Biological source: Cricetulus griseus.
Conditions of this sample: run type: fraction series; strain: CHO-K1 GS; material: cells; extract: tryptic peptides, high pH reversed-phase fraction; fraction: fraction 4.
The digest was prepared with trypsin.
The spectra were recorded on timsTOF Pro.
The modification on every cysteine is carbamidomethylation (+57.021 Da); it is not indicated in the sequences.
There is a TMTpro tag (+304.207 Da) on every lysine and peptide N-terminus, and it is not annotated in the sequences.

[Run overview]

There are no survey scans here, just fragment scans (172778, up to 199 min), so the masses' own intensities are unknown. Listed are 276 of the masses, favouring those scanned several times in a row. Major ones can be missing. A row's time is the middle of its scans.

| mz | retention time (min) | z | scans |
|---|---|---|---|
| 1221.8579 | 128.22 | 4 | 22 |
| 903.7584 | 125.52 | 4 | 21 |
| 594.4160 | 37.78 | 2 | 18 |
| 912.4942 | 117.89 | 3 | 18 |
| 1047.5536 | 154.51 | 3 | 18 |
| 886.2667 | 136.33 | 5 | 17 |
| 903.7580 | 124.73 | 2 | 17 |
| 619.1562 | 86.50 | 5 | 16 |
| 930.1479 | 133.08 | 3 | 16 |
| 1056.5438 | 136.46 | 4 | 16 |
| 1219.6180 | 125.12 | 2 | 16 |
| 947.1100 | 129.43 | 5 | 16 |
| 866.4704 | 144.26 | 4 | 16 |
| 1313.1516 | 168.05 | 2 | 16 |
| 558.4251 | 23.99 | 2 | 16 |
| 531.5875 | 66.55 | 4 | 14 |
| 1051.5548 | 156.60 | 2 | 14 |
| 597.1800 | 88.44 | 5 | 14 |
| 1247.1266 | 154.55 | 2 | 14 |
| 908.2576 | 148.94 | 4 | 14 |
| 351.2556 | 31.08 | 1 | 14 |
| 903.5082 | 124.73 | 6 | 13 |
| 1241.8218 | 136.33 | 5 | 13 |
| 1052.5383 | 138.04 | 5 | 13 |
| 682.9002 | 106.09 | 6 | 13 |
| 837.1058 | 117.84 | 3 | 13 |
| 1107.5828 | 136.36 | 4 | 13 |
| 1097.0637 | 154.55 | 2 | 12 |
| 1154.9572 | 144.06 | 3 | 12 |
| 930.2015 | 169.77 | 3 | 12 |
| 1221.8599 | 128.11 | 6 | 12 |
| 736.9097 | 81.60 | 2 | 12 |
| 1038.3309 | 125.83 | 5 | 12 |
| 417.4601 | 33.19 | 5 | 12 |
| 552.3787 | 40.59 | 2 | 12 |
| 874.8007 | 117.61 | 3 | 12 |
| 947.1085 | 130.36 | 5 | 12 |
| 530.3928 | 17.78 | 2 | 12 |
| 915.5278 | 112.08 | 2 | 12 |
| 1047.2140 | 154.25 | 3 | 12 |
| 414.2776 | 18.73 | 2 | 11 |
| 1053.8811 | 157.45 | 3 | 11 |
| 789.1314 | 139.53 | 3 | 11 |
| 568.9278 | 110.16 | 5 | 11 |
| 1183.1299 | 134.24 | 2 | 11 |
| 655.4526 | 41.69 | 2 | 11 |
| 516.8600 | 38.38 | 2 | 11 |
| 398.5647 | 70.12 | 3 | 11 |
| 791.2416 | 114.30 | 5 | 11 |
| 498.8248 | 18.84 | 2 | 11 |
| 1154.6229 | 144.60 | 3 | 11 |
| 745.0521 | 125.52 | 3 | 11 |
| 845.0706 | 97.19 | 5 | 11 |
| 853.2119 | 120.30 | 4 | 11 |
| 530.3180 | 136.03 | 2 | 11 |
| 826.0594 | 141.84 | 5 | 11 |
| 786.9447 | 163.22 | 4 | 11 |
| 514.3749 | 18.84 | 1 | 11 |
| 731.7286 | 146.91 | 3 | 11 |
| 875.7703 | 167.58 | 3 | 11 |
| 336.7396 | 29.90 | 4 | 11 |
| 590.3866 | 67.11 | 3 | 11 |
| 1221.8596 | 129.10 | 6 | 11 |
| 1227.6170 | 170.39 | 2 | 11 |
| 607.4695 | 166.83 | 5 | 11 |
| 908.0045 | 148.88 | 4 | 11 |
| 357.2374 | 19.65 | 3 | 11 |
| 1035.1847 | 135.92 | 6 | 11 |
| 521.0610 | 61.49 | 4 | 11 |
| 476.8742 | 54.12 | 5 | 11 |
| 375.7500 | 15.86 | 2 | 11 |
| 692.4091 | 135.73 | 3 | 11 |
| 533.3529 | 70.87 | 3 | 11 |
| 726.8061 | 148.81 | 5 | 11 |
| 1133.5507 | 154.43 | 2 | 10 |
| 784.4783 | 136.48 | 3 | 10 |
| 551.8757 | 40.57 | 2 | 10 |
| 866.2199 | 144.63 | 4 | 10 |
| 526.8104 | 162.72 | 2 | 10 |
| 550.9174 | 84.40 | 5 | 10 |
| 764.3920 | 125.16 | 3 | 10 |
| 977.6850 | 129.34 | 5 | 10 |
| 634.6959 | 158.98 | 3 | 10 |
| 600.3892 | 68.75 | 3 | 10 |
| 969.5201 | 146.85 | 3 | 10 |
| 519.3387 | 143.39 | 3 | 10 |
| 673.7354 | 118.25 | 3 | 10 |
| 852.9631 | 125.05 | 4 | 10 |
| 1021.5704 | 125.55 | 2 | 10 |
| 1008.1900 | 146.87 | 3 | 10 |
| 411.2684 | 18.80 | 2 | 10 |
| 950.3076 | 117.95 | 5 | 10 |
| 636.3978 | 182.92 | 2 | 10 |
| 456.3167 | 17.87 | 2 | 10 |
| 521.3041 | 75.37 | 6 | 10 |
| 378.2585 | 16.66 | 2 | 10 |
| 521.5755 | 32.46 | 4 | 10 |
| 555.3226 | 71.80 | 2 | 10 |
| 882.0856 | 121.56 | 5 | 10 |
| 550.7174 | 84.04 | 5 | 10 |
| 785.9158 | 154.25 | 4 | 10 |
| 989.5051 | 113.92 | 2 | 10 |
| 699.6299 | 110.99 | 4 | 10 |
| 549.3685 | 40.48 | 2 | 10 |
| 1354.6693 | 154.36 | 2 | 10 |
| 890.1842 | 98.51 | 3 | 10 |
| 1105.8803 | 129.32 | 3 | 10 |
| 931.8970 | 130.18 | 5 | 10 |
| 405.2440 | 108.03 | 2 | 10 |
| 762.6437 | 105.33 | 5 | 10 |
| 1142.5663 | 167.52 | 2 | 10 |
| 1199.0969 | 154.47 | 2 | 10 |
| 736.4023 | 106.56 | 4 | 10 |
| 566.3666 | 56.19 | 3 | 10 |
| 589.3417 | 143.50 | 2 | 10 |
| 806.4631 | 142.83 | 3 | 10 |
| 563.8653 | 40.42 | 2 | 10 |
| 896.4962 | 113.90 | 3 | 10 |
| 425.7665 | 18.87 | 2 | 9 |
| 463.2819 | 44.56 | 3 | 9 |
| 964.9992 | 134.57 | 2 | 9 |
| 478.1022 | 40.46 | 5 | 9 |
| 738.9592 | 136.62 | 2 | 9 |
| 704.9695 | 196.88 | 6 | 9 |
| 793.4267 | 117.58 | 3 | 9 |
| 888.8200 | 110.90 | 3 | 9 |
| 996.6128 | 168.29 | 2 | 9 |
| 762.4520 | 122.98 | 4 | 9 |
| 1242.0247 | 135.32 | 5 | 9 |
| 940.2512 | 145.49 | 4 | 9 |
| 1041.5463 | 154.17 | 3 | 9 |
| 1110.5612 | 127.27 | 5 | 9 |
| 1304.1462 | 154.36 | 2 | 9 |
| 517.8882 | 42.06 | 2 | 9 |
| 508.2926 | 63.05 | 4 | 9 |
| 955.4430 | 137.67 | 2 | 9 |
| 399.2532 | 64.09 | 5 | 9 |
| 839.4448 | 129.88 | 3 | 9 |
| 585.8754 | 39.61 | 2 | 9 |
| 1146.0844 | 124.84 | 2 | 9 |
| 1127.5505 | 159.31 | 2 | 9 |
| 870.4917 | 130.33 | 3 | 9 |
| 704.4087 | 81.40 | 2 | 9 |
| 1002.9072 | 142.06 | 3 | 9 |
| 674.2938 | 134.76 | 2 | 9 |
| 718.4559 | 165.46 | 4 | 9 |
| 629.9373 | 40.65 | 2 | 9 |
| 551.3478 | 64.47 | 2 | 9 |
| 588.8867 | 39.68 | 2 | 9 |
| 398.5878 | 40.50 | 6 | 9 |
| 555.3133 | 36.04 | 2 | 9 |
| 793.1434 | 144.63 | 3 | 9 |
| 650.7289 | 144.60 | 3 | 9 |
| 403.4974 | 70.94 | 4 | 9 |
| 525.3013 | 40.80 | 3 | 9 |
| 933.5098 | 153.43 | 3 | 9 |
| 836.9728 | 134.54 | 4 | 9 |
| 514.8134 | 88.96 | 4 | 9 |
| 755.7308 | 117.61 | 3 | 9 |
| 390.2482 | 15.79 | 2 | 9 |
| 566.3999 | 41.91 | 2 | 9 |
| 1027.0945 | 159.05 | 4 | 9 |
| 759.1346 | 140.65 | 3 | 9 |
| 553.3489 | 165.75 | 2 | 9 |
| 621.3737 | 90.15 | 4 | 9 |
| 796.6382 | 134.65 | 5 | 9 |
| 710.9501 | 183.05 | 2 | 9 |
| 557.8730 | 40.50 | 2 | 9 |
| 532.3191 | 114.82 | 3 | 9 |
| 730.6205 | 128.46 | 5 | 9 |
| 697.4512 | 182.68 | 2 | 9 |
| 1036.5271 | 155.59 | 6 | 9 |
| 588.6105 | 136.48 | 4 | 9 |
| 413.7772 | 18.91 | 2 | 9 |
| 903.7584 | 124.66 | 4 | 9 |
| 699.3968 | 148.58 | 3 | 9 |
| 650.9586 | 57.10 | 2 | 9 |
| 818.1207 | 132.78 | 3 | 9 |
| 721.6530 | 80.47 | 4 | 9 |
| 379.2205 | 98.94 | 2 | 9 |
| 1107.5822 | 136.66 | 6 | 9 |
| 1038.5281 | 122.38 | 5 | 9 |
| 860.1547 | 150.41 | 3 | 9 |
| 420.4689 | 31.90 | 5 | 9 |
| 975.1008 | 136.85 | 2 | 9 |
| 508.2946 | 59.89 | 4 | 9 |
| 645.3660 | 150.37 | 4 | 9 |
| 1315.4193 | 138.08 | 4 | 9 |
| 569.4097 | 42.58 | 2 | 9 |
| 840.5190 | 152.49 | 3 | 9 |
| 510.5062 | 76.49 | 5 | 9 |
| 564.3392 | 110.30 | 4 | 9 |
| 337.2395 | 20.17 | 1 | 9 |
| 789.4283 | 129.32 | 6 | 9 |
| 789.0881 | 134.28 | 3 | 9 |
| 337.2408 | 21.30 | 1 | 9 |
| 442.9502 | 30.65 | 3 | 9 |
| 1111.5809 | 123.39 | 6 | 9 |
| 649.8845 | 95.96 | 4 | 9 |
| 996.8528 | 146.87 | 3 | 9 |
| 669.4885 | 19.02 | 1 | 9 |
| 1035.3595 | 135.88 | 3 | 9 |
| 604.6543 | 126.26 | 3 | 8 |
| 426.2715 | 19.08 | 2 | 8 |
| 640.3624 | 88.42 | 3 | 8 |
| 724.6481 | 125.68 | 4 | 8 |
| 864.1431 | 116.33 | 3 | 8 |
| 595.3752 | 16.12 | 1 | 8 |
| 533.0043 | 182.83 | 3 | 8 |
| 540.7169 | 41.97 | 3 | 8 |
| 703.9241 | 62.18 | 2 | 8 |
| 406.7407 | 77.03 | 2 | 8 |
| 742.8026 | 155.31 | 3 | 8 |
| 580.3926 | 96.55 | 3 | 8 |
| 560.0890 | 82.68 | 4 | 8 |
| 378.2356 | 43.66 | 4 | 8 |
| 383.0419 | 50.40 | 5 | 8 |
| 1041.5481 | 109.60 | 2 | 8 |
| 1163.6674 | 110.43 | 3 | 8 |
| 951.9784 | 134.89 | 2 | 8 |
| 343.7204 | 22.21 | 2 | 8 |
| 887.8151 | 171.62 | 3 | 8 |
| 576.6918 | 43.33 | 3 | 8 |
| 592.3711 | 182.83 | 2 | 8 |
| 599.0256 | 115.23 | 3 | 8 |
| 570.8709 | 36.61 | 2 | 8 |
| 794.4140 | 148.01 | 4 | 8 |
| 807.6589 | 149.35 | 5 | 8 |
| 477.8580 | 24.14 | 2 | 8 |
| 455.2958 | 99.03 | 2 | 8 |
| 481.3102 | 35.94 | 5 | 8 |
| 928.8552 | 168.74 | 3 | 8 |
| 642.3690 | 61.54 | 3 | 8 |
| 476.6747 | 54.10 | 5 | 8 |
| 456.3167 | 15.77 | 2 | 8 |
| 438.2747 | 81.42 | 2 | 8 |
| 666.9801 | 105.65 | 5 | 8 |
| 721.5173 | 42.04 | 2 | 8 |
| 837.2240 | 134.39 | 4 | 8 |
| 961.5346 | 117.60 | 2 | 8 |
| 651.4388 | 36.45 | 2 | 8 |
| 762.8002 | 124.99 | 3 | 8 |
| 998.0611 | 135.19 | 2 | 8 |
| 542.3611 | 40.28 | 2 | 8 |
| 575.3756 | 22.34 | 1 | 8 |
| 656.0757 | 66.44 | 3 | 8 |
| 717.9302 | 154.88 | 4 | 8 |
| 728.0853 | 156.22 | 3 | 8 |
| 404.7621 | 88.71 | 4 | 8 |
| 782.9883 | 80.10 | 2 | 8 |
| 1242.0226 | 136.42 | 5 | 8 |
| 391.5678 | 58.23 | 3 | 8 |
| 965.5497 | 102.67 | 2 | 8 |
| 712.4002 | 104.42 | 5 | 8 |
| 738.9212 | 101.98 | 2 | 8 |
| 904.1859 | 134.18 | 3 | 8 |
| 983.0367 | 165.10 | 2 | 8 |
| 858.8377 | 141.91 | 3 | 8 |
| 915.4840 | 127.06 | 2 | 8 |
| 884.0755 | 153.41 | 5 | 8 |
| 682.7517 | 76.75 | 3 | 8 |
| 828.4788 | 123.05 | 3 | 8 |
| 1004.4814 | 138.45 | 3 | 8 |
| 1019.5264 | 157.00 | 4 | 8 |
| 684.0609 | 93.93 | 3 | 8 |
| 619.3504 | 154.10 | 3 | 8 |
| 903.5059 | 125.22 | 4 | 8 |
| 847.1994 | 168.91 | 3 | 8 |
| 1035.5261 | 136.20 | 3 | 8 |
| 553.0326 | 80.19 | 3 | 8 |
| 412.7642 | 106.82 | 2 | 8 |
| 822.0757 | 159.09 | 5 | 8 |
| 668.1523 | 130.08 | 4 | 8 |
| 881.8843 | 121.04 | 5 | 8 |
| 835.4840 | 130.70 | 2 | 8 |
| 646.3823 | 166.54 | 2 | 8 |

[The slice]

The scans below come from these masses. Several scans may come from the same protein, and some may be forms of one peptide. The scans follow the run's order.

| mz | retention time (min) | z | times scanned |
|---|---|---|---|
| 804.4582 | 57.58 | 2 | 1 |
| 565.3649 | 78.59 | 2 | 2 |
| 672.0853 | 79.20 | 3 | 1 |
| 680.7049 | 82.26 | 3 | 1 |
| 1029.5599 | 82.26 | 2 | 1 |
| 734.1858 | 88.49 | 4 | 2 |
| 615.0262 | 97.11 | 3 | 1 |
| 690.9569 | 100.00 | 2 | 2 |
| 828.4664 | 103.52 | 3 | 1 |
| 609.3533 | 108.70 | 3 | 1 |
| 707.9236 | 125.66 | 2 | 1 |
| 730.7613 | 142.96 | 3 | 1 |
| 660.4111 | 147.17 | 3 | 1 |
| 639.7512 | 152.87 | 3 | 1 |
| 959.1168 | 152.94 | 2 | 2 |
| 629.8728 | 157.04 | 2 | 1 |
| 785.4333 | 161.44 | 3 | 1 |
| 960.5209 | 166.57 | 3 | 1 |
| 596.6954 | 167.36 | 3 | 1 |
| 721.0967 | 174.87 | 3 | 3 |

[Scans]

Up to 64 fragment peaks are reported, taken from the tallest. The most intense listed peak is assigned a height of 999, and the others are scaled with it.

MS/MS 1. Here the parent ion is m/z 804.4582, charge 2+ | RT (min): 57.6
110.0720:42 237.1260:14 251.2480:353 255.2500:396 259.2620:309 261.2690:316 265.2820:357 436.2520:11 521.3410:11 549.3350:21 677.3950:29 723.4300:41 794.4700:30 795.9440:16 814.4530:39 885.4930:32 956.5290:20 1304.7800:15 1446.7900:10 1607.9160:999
Identified fragments:
* 723.4300 = y4
* 794.4700 = y5
* 436.2520 = b1
* 549.3350 = b2
* 677.3950 = b3
* 814.4530 = b4
* 885.4930 = b5
* 956.5290 = b6
* 521.3410 = a2
* 795.9440 = p-NH3²⁺
* 1607.9160 = p
* 110.0720 = H immonium
Top candidate: MLQHAASNK (90%)

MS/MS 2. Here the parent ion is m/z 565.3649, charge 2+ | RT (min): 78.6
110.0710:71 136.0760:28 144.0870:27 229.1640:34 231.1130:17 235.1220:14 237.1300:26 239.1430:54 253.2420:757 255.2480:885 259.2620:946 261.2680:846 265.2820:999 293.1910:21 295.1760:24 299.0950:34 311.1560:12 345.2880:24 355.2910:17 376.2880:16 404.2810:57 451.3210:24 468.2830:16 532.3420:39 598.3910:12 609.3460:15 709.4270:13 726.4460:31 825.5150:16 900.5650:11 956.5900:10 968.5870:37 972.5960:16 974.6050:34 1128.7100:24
Identified fragments: no ion series assigned
Top candidate: unknown

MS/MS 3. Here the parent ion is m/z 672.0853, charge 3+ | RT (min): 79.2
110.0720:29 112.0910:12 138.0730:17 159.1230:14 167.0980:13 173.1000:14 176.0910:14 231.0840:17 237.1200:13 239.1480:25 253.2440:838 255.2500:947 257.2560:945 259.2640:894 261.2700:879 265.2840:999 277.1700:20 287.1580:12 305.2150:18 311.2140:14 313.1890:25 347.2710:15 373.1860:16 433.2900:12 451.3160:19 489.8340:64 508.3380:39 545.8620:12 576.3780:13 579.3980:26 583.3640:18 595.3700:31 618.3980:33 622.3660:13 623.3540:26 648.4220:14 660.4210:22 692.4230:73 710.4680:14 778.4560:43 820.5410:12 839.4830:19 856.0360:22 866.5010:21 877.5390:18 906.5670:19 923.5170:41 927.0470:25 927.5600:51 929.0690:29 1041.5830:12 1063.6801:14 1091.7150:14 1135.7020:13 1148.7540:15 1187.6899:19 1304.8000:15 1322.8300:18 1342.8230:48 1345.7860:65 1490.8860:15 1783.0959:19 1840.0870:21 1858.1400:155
Identified fragments:
* 451.3160 = y1
* 508.3380 = y2
* 595.3700 = y3
* 692.4230 = y4
* 866.5010 = y6
* 923.5170 = y7
* 433.2900 = b2²⁺
* 489.8340 = b3²⁺
* 1148.7540 = b5
* 618.3980 = b6²⁺
* 1322.8300 = b7
* 1304.8000 = b7-H2O
* 305.2150 = tag ion
Top candidate: KQLLGSSPSGK (90%)

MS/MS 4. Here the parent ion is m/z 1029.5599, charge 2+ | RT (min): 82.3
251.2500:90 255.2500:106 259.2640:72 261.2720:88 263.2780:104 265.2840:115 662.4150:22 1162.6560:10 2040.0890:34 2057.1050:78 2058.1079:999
Identified fragments:
* 662.4150 = y3
* 1162.6560 = y9
* 2058.1079 = p
Top candidate: GNVFSSPSASGTPNK (60%)

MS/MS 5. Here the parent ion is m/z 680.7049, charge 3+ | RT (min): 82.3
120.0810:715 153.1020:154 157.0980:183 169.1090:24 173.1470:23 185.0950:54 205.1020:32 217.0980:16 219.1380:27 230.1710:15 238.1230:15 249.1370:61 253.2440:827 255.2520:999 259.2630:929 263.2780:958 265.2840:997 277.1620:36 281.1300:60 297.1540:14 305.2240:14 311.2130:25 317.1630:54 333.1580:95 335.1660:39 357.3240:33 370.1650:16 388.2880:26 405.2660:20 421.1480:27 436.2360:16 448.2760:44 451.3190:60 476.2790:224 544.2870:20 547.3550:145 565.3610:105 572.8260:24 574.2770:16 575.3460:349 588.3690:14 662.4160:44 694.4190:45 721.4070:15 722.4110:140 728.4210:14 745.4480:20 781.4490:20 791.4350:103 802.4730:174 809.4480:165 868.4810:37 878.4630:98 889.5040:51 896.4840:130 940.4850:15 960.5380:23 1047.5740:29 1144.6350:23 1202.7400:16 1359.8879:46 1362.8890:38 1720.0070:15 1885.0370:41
Identified fragments:
* 451.3190 = y1
* 565.3610 = y2
* 662.4160 = y3
* 745.4480 = y4
* 802.4730 = y5
* 889.5040 = y6
* 960.5380 = y7
* 1047.5740 = y8
* 1144.6350 = y9
* 476.2790 = b2
* 575.3460 = b3
* 722.4110 = b4
* 809.4480 = b5
* 896.4840 = b6
* 728.4210 = y4-NH3
* 791.4350 = b5-H2O
* 878.4630 = b6-H2O
* 547.3550 = a3
* 694.4190 = a4
* 781.4490 = a5
* 868.4810 = a6
* 120.0810 = F immonium
Top candidate: GNVFSSPSASGT[-18.0106]PNK (90%)

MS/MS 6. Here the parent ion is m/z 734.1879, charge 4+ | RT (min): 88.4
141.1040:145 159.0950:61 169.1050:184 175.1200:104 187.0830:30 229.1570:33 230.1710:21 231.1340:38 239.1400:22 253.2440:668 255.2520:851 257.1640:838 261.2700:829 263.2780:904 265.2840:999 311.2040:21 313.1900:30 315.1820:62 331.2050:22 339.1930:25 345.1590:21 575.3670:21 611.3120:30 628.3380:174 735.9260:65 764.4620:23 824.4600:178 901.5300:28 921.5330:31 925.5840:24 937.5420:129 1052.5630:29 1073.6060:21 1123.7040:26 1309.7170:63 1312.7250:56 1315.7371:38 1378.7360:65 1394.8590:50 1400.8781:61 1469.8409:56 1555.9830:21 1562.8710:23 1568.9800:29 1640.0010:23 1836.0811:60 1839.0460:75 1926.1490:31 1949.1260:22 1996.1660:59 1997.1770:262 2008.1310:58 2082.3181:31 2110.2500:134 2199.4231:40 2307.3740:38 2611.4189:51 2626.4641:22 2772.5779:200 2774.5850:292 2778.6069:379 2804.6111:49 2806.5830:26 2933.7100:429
Identified fragments:
* 175.1200 = y1
* 331.2050 = y3
* 628.3380 = y6
* 824.4600 = y8
* 937.5420 = y9
* 1052.5630 = y10
* 1378.7360 = y14
* 925.5840 = b3
* 1123.7040 = b5
* 1555.9830 = b6
* 575.3670 = b8³⁺
* 1997.1770 = b11
* 2110.2500 = b12
* 257.1640 = y2-NH3
* 611.3120 = y6-NH3
* 2933.7100 = p
Top candidate: TSKPTKPAASDLPVPAEGVR (99%)

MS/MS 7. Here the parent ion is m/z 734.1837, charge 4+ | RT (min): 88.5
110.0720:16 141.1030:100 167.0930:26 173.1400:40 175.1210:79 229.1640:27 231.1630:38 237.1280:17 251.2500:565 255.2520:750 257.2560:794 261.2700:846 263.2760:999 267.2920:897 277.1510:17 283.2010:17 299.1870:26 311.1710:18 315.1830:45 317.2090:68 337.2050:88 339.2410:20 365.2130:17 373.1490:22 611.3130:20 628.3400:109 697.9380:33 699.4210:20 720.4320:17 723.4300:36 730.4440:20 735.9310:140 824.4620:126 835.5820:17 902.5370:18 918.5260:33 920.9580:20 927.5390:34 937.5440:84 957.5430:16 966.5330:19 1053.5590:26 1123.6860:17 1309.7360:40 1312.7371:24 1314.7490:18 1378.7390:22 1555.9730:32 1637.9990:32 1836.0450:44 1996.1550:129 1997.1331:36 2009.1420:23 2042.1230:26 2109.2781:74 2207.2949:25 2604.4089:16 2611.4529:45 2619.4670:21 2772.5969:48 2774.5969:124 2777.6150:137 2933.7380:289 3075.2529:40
The same precursor as scan 6 and at about the same time. Shared peaks include that scan's b5, b6, y1, y6, y8, y9 and y14.
Identified fragments:
* 175.1210 = y1
* 628.3400 = y6
* 824.4620 = y8
* 937.5440 = y9
* 1378.7390 = y14
* 2009.1420 = y17
* 1123.6860 = b5
* 1555.9730 = b6
* 2207.2949 = b13
* 611.3130 = y6-NH3
Top candidate: TSKPTKPAASDLPVPAEGVR (90%)

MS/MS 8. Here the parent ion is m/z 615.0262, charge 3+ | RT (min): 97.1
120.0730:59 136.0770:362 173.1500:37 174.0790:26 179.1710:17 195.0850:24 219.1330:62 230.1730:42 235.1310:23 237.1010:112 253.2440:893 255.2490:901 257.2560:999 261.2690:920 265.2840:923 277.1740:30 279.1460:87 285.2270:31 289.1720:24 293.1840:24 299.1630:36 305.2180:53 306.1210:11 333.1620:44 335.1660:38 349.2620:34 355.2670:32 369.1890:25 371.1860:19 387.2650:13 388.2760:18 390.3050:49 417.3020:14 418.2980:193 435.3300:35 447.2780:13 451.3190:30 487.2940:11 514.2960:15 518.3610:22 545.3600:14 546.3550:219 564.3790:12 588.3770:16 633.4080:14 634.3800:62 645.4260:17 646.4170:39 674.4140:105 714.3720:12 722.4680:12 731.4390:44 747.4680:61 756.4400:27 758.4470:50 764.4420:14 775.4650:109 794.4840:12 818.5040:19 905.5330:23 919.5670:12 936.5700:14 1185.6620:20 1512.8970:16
Identified fragments:
* 451.3190 = y1
* 634.3800 = y3
* 747.4680 = y4
* 818.5040 = y5
* 905.5330 = y6
* 418.2980 = b1
* 546.3550 = b2
* 674.4140 = b3
* 775.4650 = b4
* 390.3050 = a1
* 518.3610 = a2
* 646.4170 = a3
* 136.0770 = Y immonium
Top candidate: LQQTYSALNS[-18.0106]K (75%)

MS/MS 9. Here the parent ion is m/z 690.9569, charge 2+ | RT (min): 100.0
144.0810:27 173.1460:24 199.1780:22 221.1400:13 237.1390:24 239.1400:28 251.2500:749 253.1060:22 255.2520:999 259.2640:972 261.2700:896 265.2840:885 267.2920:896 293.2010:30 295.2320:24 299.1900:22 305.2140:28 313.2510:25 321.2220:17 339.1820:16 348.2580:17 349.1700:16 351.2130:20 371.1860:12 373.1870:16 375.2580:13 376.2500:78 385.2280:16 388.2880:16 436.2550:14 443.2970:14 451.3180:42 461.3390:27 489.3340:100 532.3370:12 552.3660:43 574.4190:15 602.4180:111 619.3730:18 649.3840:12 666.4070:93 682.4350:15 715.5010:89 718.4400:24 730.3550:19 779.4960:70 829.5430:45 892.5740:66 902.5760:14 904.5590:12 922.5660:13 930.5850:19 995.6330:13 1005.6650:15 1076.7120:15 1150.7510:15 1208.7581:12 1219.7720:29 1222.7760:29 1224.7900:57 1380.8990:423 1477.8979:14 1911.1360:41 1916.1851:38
Identified fragments:
* 451.3180 = y1
* 552.3660 = y2
* 666.4070 = y3
* 779.4960 = y4
* 892.5740 = y5
* 1005.6650 = y6
* 376.2500 = b1
* 489.3340 = b2
* 602.4180 = b3
* 715.5010 = b4
* 829.5430 = b5
* 930.5850 = b6
* 649.3840 = y3-NH3
* 348.2580 = a1
* 461.3390 = a2
* 574.4190 = a3
* 682.4350 = p-NH3²⁺
* 1380.8990 = p
* 305.2140 = tag ion
Top candidate: AILLNTK (90%)

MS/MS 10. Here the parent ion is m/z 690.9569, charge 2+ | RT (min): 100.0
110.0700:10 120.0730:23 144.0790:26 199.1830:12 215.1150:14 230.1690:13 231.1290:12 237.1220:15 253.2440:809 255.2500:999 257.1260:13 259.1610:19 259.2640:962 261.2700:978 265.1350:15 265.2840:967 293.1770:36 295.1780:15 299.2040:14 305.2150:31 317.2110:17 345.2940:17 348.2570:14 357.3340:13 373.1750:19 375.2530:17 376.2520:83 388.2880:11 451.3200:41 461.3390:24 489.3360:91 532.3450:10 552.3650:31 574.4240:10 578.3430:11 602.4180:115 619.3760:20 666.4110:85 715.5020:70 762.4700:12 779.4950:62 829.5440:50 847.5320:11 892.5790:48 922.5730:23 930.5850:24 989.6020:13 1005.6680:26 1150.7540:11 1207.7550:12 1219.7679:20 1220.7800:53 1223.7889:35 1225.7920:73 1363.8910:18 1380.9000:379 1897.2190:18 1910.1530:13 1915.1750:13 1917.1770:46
Same precursor as scan 9 and at about the same time. Shared peaks include scan 9's b5, b6, y1, y2, y3, y4, y5 and y6.
Identified fragments:
* 451.3200 = y1
* 552.3650 = y2
* 666.4110 = y3
* 779.4950 = y4
* 892.5790 = y5
* 1005.6680 = y6
* 376.2520 = b1
* 489.3360 = b2
* 602.4180 = b3
* 715.5020 = b4
* 829.5440 = b5
* 930.5850 = b6
* 762.4700 = y4-NH3
* 348.2570 = a1
* 461.3390 = a2
* 574.4240 = a3
* 1380.9000 = p
* 305.2150 = tag ion
Top candidate: AILLNTK (90%)

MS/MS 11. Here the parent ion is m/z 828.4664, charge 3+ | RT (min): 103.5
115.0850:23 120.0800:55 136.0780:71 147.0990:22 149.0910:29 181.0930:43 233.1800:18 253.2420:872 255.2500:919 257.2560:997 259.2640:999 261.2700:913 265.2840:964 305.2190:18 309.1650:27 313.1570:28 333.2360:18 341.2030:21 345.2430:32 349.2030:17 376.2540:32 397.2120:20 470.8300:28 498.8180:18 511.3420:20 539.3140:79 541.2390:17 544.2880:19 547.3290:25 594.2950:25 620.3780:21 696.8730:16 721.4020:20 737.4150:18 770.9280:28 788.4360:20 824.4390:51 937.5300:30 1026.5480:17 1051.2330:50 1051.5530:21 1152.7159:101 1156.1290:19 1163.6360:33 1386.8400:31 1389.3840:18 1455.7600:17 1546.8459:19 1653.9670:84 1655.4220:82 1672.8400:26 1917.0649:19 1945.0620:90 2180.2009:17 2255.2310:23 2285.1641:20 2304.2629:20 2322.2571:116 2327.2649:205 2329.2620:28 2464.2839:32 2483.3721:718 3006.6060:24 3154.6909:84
Identified fragments:
* 470.8300 = y3²⁺
* 1152.7159 = y5
* 620.3780 = y6²⁺
* 1386.8400 = y7
* 1546.8459 = y8
* 1945.0620 = y12
* 376.2540 = b1
* 539.3140 = b2
* 737.4150 = b4
* 824.4390 = b5
* 937.5300 = b6
* 2483.3721 = p
* 120.0800 = F immonium
* 136.0780 = Y immonium
Top candidate: AYPTSICFSPDGKK (90%)

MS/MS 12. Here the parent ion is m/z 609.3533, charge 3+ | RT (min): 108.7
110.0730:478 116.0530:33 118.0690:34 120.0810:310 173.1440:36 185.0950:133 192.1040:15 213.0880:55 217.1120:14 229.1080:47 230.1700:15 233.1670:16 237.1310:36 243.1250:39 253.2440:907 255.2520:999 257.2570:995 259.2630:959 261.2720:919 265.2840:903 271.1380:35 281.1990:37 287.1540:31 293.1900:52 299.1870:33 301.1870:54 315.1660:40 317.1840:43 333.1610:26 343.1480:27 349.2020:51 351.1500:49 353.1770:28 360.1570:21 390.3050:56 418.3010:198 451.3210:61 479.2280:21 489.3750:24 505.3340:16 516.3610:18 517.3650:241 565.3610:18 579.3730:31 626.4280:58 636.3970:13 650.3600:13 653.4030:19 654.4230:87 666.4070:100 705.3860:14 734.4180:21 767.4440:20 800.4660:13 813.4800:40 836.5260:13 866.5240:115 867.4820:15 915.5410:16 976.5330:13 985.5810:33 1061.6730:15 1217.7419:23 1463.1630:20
Identified fragments:
* 451.3210 = y1
* 579.3730 = y2
* 666.4070 = y3
* 813.4800 = y4
* 418.3010 = b1
* 517.3650 = b2
* 654.4230 = b3
* 390.3050 = a1
* 489.3750 = a2
* 626.4280 = a3
* 110.0730 = H immonium
* 120.0810 = F immonium
Top candidate: LVHPDFFSQK (99%)

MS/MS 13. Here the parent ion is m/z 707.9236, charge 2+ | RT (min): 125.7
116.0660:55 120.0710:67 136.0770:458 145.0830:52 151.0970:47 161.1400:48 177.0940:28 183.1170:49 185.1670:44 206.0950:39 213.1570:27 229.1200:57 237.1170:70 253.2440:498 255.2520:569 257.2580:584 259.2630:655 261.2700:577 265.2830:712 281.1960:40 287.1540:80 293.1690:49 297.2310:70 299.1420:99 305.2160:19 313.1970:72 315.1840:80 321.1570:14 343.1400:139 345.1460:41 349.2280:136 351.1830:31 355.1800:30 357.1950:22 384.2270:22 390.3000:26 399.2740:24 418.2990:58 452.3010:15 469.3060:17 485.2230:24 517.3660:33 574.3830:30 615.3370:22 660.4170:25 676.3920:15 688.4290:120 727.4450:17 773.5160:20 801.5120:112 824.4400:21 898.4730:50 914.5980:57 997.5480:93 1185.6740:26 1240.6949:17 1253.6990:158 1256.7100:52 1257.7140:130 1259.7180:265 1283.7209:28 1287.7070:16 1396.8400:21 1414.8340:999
Identified fragments:
* 898.4730 = y7
* 997.5480 = y8
* 418.2990 = b1
* 517.3660 = b2
* 574.3830 = b3
* 688.4290 = b4
* 801.5120 = b5
* 914.5980 = b6
* 321.1570 = y2-NH3
* 824.4400 = y6-NH3
* 390.3000 = a1
* 773.5160 = a5
* 1414.8340 = p
* 136.0770 = Y immonium
* 305.2160 = tag ion
Top candidate: IVGNLLYYR (90%)

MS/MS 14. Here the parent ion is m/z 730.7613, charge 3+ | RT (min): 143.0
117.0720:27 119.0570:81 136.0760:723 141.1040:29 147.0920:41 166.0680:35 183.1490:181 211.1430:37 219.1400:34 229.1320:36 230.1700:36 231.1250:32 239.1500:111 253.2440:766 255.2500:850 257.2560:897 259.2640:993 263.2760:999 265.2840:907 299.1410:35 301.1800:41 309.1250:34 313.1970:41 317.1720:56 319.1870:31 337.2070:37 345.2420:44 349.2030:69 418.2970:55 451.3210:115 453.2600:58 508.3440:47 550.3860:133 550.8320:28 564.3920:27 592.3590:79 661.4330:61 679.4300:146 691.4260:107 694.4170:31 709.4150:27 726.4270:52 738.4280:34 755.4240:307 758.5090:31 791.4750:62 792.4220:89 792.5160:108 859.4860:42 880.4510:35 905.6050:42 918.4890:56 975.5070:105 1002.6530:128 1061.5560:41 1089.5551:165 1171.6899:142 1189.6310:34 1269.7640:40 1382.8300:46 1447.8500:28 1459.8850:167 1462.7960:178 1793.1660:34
Identified fragments:
* 451.3210 = y1
* 550.3860 = y2
* 679.4300 = y3
* 792.5160 = y4
* 905.6050 = y5
* 1002.6530 = y6
* 418.2970 = b1
* 592.3590 = b3
* 755.4240 = b4
* 918.4890 = b5
* 975.5070 = b6
* 1089.5551 = b7
* 709.4150 = y10-H2O²⁺
* 1061.5560 = a7
* 136.0760 = Y immonium
Top candidate: LSSYYGNVPLIEVK (99%)

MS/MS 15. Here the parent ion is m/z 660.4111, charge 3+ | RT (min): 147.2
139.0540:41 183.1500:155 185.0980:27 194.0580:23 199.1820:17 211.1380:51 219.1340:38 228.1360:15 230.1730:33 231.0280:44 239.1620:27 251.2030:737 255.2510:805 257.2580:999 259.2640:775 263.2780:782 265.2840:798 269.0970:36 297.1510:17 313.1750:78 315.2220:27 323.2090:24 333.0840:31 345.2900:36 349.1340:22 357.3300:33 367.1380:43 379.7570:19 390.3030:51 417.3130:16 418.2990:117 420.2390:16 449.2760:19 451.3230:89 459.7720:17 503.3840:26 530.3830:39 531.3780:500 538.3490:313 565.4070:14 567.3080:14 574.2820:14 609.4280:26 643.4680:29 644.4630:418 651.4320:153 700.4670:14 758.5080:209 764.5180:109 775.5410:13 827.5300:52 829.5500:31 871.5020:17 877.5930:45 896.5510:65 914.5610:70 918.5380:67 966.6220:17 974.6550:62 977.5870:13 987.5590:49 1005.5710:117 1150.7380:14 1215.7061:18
Identified fragments:
* 451.3230 = y1
* 538.3490 = y2
* 651.4320 = y3
* 764.5180 = y4
* 877.5930 = y5
* 974.6550 = y6
* 418.2990 = b1
* 531.3780 = b2
* 644.4630 = b3
* 758.5080 = b4
* 918.5380 = b5
* 1005.5710 = b6
* 1215.7061 = b8
* 987.5590 = b6-H2O
* 390.3030 = a1
* 503.3840 = a2
Top candidate: LIINCSPLLISK (99%)

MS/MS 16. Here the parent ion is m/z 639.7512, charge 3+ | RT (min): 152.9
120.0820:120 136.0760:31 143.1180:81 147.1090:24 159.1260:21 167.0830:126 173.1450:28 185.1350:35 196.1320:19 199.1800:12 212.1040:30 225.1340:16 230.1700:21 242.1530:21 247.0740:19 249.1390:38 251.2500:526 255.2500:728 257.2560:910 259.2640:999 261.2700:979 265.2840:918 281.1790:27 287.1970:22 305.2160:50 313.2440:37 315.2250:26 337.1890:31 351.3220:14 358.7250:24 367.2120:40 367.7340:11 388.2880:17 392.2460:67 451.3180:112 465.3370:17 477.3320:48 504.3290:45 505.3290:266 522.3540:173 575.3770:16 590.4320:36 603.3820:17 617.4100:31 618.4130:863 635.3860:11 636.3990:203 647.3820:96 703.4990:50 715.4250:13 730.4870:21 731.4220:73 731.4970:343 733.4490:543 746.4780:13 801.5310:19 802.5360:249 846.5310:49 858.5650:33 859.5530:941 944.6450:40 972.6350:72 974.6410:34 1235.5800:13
Identified fragments:
* 451.3180 = y1
* 522.3540 = y2
* 636.3990 = y3
* 733.4490 = y4
* 846.5310 = y5
* 392.2460 = b1
* 505.3290 = b2
* 618.4130 = b3
* 731.4970 = b4
* 802.5360 = b5
* 859.5530 = b6
* 972.6350 = b7
* 477.3320 = a2
* 703.4990 = a4
* 944.6450 = a7
* 305.2160 = tag ion
Top candidate: SIIIAGIVLPNAK (99%)

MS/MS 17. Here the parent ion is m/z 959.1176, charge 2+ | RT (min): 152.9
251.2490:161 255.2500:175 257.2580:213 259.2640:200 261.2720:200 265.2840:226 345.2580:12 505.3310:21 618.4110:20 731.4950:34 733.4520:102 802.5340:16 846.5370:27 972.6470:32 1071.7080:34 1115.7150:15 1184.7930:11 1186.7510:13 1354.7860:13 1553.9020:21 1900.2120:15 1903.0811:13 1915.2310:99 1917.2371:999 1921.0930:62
Same neutral mass as scan 16, in a different charge state and at about the same time. The peaks in common include that scan's b2, b3, b4, b5, b7, y4 and y5.
Identified fragments:
* 733.4520 = y4
* 846.5370 = y5
* 1115.7150 = y8
* 1186.7510 = y9
* 505.3310 = b2
* 618.4110 = b3
* 731.4950 = b4
* 802.5340 = b5
* 972.6470 = b7
* 1071.7080 = b8
* 1184.7930 = b9
* 1917.2371 = p
Top candidate: SIIIAGIVLPNAK (90%)

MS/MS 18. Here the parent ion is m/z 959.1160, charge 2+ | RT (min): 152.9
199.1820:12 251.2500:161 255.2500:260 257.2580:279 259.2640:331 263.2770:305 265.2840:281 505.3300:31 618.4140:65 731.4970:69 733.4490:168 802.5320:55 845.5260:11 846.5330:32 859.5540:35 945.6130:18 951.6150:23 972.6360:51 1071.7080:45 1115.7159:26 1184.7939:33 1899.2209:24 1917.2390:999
Same precursor as scan 17 and at about the same time. The peaks in common include scan 17's b4, b5, b7, b8, b9, y4, y5 and y8.
Identified fragments:
* 733.4490 = y4
* 846.5330 = y5
* 945.6130 = y6
* 1115.7159 = y8
* 505.3300 = b2
* 618.4140 = b3
* 731.4970 = b4
* 802.5320 = b5
* 859.5540 = b6
* 972.6360 = b7
* 1071.7080 = b8
* 1184.7939 = b9
* 1917.2390 = p
Top candidate: SIIIAGIVLPNAK (99%)

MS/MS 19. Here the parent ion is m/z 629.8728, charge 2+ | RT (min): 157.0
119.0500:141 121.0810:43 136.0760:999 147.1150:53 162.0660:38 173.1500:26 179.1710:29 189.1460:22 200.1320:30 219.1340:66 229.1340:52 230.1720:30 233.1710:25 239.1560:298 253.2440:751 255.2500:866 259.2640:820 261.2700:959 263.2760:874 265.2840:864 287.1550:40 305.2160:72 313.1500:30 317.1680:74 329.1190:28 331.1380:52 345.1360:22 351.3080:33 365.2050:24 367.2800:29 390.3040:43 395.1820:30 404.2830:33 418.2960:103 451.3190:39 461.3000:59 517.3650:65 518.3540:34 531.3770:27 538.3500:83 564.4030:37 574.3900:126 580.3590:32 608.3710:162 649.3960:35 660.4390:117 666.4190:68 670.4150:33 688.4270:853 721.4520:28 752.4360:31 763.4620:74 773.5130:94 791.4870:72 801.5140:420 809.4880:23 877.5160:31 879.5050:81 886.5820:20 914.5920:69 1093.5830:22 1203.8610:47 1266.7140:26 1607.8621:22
Compared with scan 13, this peptide measures about 156.10 Da lighter. Recurring here: that scan's b1, b2, b3, b4, b5 and b6.
Identified fragments:
* 418.2960 = b1
* 517.3650 = b2
* 574.3900 = b3
* 688.4270 = b4
* 801.5140 = b5
* 914.5920 = b6
* 670.4150 = b4-H2O
* 390.3040 = a1
* 773.5130 = a5
* 136.0760 = Y immonium
Top candidate: IVGNLLYY (95%)

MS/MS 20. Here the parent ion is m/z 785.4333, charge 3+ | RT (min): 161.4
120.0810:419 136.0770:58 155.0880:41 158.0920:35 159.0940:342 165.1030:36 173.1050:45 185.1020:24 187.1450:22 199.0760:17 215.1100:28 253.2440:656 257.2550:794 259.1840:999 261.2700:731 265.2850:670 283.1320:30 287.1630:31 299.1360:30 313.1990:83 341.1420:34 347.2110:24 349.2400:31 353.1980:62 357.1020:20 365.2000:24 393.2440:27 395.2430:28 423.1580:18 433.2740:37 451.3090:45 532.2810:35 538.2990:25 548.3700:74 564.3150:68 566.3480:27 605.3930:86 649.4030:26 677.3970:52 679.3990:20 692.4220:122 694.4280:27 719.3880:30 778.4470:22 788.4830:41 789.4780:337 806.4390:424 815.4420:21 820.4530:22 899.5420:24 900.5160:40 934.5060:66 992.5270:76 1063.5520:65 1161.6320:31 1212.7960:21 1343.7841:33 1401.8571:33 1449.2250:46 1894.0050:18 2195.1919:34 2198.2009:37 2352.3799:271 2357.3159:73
Identified fragments:
* 548.3700 = y2
* 605.3930 = y3
* 692.4220 = y4
* 789.4780 = y5
* 395.2430 = y5²⁺
* 433.2740 = b1
* 564.3150 = b2
* 677.3970 = b3
* 806.4390 = b4
* 992.5270 = b5
* 1063.5520 = b6
* 899.5420 = y6-H2O
* 900.5160 = y6-NH3
* 1161.6320 = y9-NH3
* 649.4030 = a3
* 778.4470 = a4
* 120.0810 = F immonium
* 159.0940 = W immonium
Top candidate: QMIEWALGGFQPSGPK (99%)

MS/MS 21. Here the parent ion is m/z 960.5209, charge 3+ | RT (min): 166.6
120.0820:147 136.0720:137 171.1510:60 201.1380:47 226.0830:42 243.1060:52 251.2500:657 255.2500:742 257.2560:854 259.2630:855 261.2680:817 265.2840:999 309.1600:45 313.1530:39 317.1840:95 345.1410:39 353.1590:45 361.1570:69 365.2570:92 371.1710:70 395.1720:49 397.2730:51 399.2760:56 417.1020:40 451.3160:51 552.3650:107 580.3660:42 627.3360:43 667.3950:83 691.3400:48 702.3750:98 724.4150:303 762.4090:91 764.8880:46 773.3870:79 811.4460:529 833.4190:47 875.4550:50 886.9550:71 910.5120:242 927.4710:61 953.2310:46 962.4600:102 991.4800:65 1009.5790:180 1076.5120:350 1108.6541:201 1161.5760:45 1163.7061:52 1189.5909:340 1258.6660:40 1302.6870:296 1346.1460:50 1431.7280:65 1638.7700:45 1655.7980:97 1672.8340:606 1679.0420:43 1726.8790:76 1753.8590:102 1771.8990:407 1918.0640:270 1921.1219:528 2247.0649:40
Identified fragments:
* 451.3160 = y1
* 552.3650 = y2
* 667.3950 = y3
* 724.4150 = y4
* 811.4460 = y5
* 910.5120 = y6
* 1009.5790 = y7
* 1108.6541 = y8
* 1918.0640 = y15
* 702.3750 = b3
* 833.4190 = b4
* 962.4600 = b5
* 1076.5120 = b6
* 1189.5909 = b7
* 1302.6870 = b8
* 1672.8340 = b11
* 1771.8990 = b12
* 1655.7980 = b11-NH3
* 1753.8590 = b12-H2O
* 120.0820 = F immonium
Top candidate: YSFMENLLQNQVVVVSGDTK (99%)

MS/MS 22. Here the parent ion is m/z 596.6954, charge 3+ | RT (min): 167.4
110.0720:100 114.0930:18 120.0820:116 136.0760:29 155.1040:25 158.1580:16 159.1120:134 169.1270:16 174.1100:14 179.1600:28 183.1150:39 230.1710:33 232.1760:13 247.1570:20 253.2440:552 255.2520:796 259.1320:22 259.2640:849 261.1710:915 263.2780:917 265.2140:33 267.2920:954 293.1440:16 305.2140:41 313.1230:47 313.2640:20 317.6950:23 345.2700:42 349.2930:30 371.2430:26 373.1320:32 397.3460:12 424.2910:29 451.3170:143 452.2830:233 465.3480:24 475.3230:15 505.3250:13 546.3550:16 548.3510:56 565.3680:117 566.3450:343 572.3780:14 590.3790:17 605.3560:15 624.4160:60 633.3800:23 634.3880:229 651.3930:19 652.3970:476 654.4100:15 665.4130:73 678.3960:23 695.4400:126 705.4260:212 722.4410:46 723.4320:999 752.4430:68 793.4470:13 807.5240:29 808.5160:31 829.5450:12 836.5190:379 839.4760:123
Identified fragments:
* 451.3170 = y1
* 566.3450 = y2
* 665.4130 = y3
* 752.4430 = y4
* 839.4760 = y5
* 452.2830 = b1
* 565.3680 = b2
* 652.3970 = b3
* 723.4320 = b4
* 836.5190 = b5
* 634.3880 = b3-H2O
* 705.4260 = b4-H2O
* 424.2910 = a1
* 695.4400 = a4
* 120.0820 = F immonium
* 305.2140 = tag ion
Top candidate: FLSAIISSVDK (99%)

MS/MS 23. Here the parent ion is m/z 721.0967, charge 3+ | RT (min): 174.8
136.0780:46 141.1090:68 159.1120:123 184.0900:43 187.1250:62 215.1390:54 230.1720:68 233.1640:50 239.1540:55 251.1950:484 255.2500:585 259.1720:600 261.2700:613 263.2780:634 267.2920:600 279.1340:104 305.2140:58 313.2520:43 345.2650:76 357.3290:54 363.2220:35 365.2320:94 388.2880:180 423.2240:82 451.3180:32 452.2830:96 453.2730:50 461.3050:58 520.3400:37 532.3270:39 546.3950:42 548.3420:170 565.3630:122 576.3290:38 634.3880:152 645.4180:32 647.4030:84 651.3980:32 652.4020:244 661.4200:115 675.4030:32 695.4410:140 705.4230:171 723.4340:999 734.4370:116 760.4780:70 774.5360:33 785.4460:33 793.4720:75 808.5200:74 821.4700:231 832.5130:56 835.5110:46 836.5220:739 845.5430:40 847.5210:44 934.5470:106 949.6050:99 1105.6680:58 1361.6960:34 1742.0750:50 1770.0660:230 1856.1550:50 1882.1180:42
Against scan 22, this peptide measures about 373.20 Da heavier. Recurring here: scan 22's b1, b2, b3, b4 and b5.
Identified fragments:
* 279.1340 = y2
* 452.2830 = b1
* 565.3630 = b2
* 652.4020 = b3
* 723.4340 = b4
* 836.5220 = b5
* 949.6050 = b6
* 1770.0660 = b11
* 634.3880 = b3-H2O
* 705.4230 = b4-H2O
* 1105.6680 = b8-H2O
* 695.4410 = a4
* 808.5200 = a5
* 1742.0750 = a11
* 647.4030 = int. VDK
* 661.4200 = int. DKI
* 734.4370 = int. SVDK
* 136.0780 = Y immonium
* 305.2140 = tag ion
Top candidate: FLSAIISSVDKIPY (99%)

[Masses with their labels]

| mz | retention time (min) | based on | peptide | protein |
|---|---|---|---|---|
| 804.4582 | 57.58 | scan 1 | MLQHAASNK | Ras GTPase-activating-like protein IQGAP1 (G3IF62) |
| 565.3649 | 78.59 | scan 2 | no label | - |
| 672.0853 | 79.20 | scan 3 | KQLLGSSPSGK | DEAH-box helicase 32 (putative) (A0A8C2MA27) |
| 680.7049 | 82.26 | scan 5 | GNVFSSPSASGT[-18.0106]PNK | Caldesmon 1 (A0A8C2LVJ0) |
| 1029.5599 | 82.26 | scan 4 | GNVFSSPSASGTPNK (uncertain) | Caldesmon 1 (A0A8C2LVJ0), if the peptide is right |
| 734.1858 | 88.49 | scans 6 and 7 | TSKPTKPAASDLPVPAEGVR | Caldesmon 1 (A0A8C2LVJ0) |
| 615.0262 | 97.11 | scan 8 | LQQTYSALNS[-18.0106]K (uncertain) | Ras GTPase-activating-like protein IQGAP1 (G3IF62), if the peptide is right |
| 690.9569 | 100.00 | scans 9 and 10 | AILLNTK | Ras GTPase-activating-like protein IQGAP1 (G3IF62) |
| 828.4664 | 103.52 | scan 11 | AYPTSICFSPDGKK | Peptidylprolyl isomerase domain and WD repeat-containing protein 1 (A0A061IJQ1) |
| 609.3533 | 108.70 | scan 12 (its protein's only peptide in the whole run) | LVHPDFFSQK | Hscb (rests on one peptide) |
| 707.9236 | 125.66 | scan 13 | IVGNLLYYR | Ras GTPase-activating-like protein IQGAP1 (G3IF62) |
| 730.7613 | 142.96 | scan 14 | LSSYYGNVPLIEVK | DEAH-box helicase 32 (putative) (A0A8C2MA27) |
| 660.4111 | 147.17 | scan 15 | LIINCSPLLISK | DEAH-box helicase 32 (putative) (A0A8C2MA27) |
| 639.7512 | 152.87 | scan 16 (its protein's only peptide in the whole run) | SIIIAGIVLPNAK | Lgals9 (rests on one peptide) |
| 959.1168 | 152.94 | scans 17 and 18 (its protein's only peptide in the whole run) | SIIIAGIVLPNAK | Lgals9 (rests on one peptide) |
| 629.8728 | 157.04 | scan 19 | IVGNLLYY | Ras GTPase-activating-like protein IQGAP1 (G3IF62) |
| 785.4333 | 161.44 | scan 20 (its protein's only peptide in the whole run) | QMIEWALGGFQPSGPK | DNA (cytosine-5-)-methyltransferase (A0A8C2MN27) (rests on one peptide) |
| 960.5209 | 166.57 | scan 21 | YSFMENLLQNQVVVVSGDTK | DEAH-box helicase 32 (putative) (A0A8C2MA27) |
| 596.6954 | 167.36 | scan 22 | FLSAIISSVDK | Ras GTPase-activating-like protein IQGAP1 (G3IF62) |
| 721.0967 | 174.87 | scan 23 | FLSAIISSVDKIPY | Ras GTPase-activating-like protein IQGAP1 (G3IF62) |

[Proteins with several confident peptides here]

- Scans 1, 9, 10, 13, 19, 22 and 23: 6 peptides of Ras GTPase-activating-like protein IQGAP1 (I79_022378, G3IF62). These scans cover residues 1145-1158, 1186-1194, 1231-1239 and 1383-1389 of its 1675 residues. Scan 8 may belong here too.
- Scans 3, 14, 15 and 21: 4 peptides of DEAH-box helicase 32 (putative) (A0A8C2MA27). These scans cover residues 76-95, 220-245 and 397-407 of its 751 residues.
- Scans 5, 6 and 7: 2 peptides of Caldesmon 1 (A0A8C2LVJ0). These scans cover residues 625-644 and 653-667 of its 764 residues. Scan 4 may belong here too.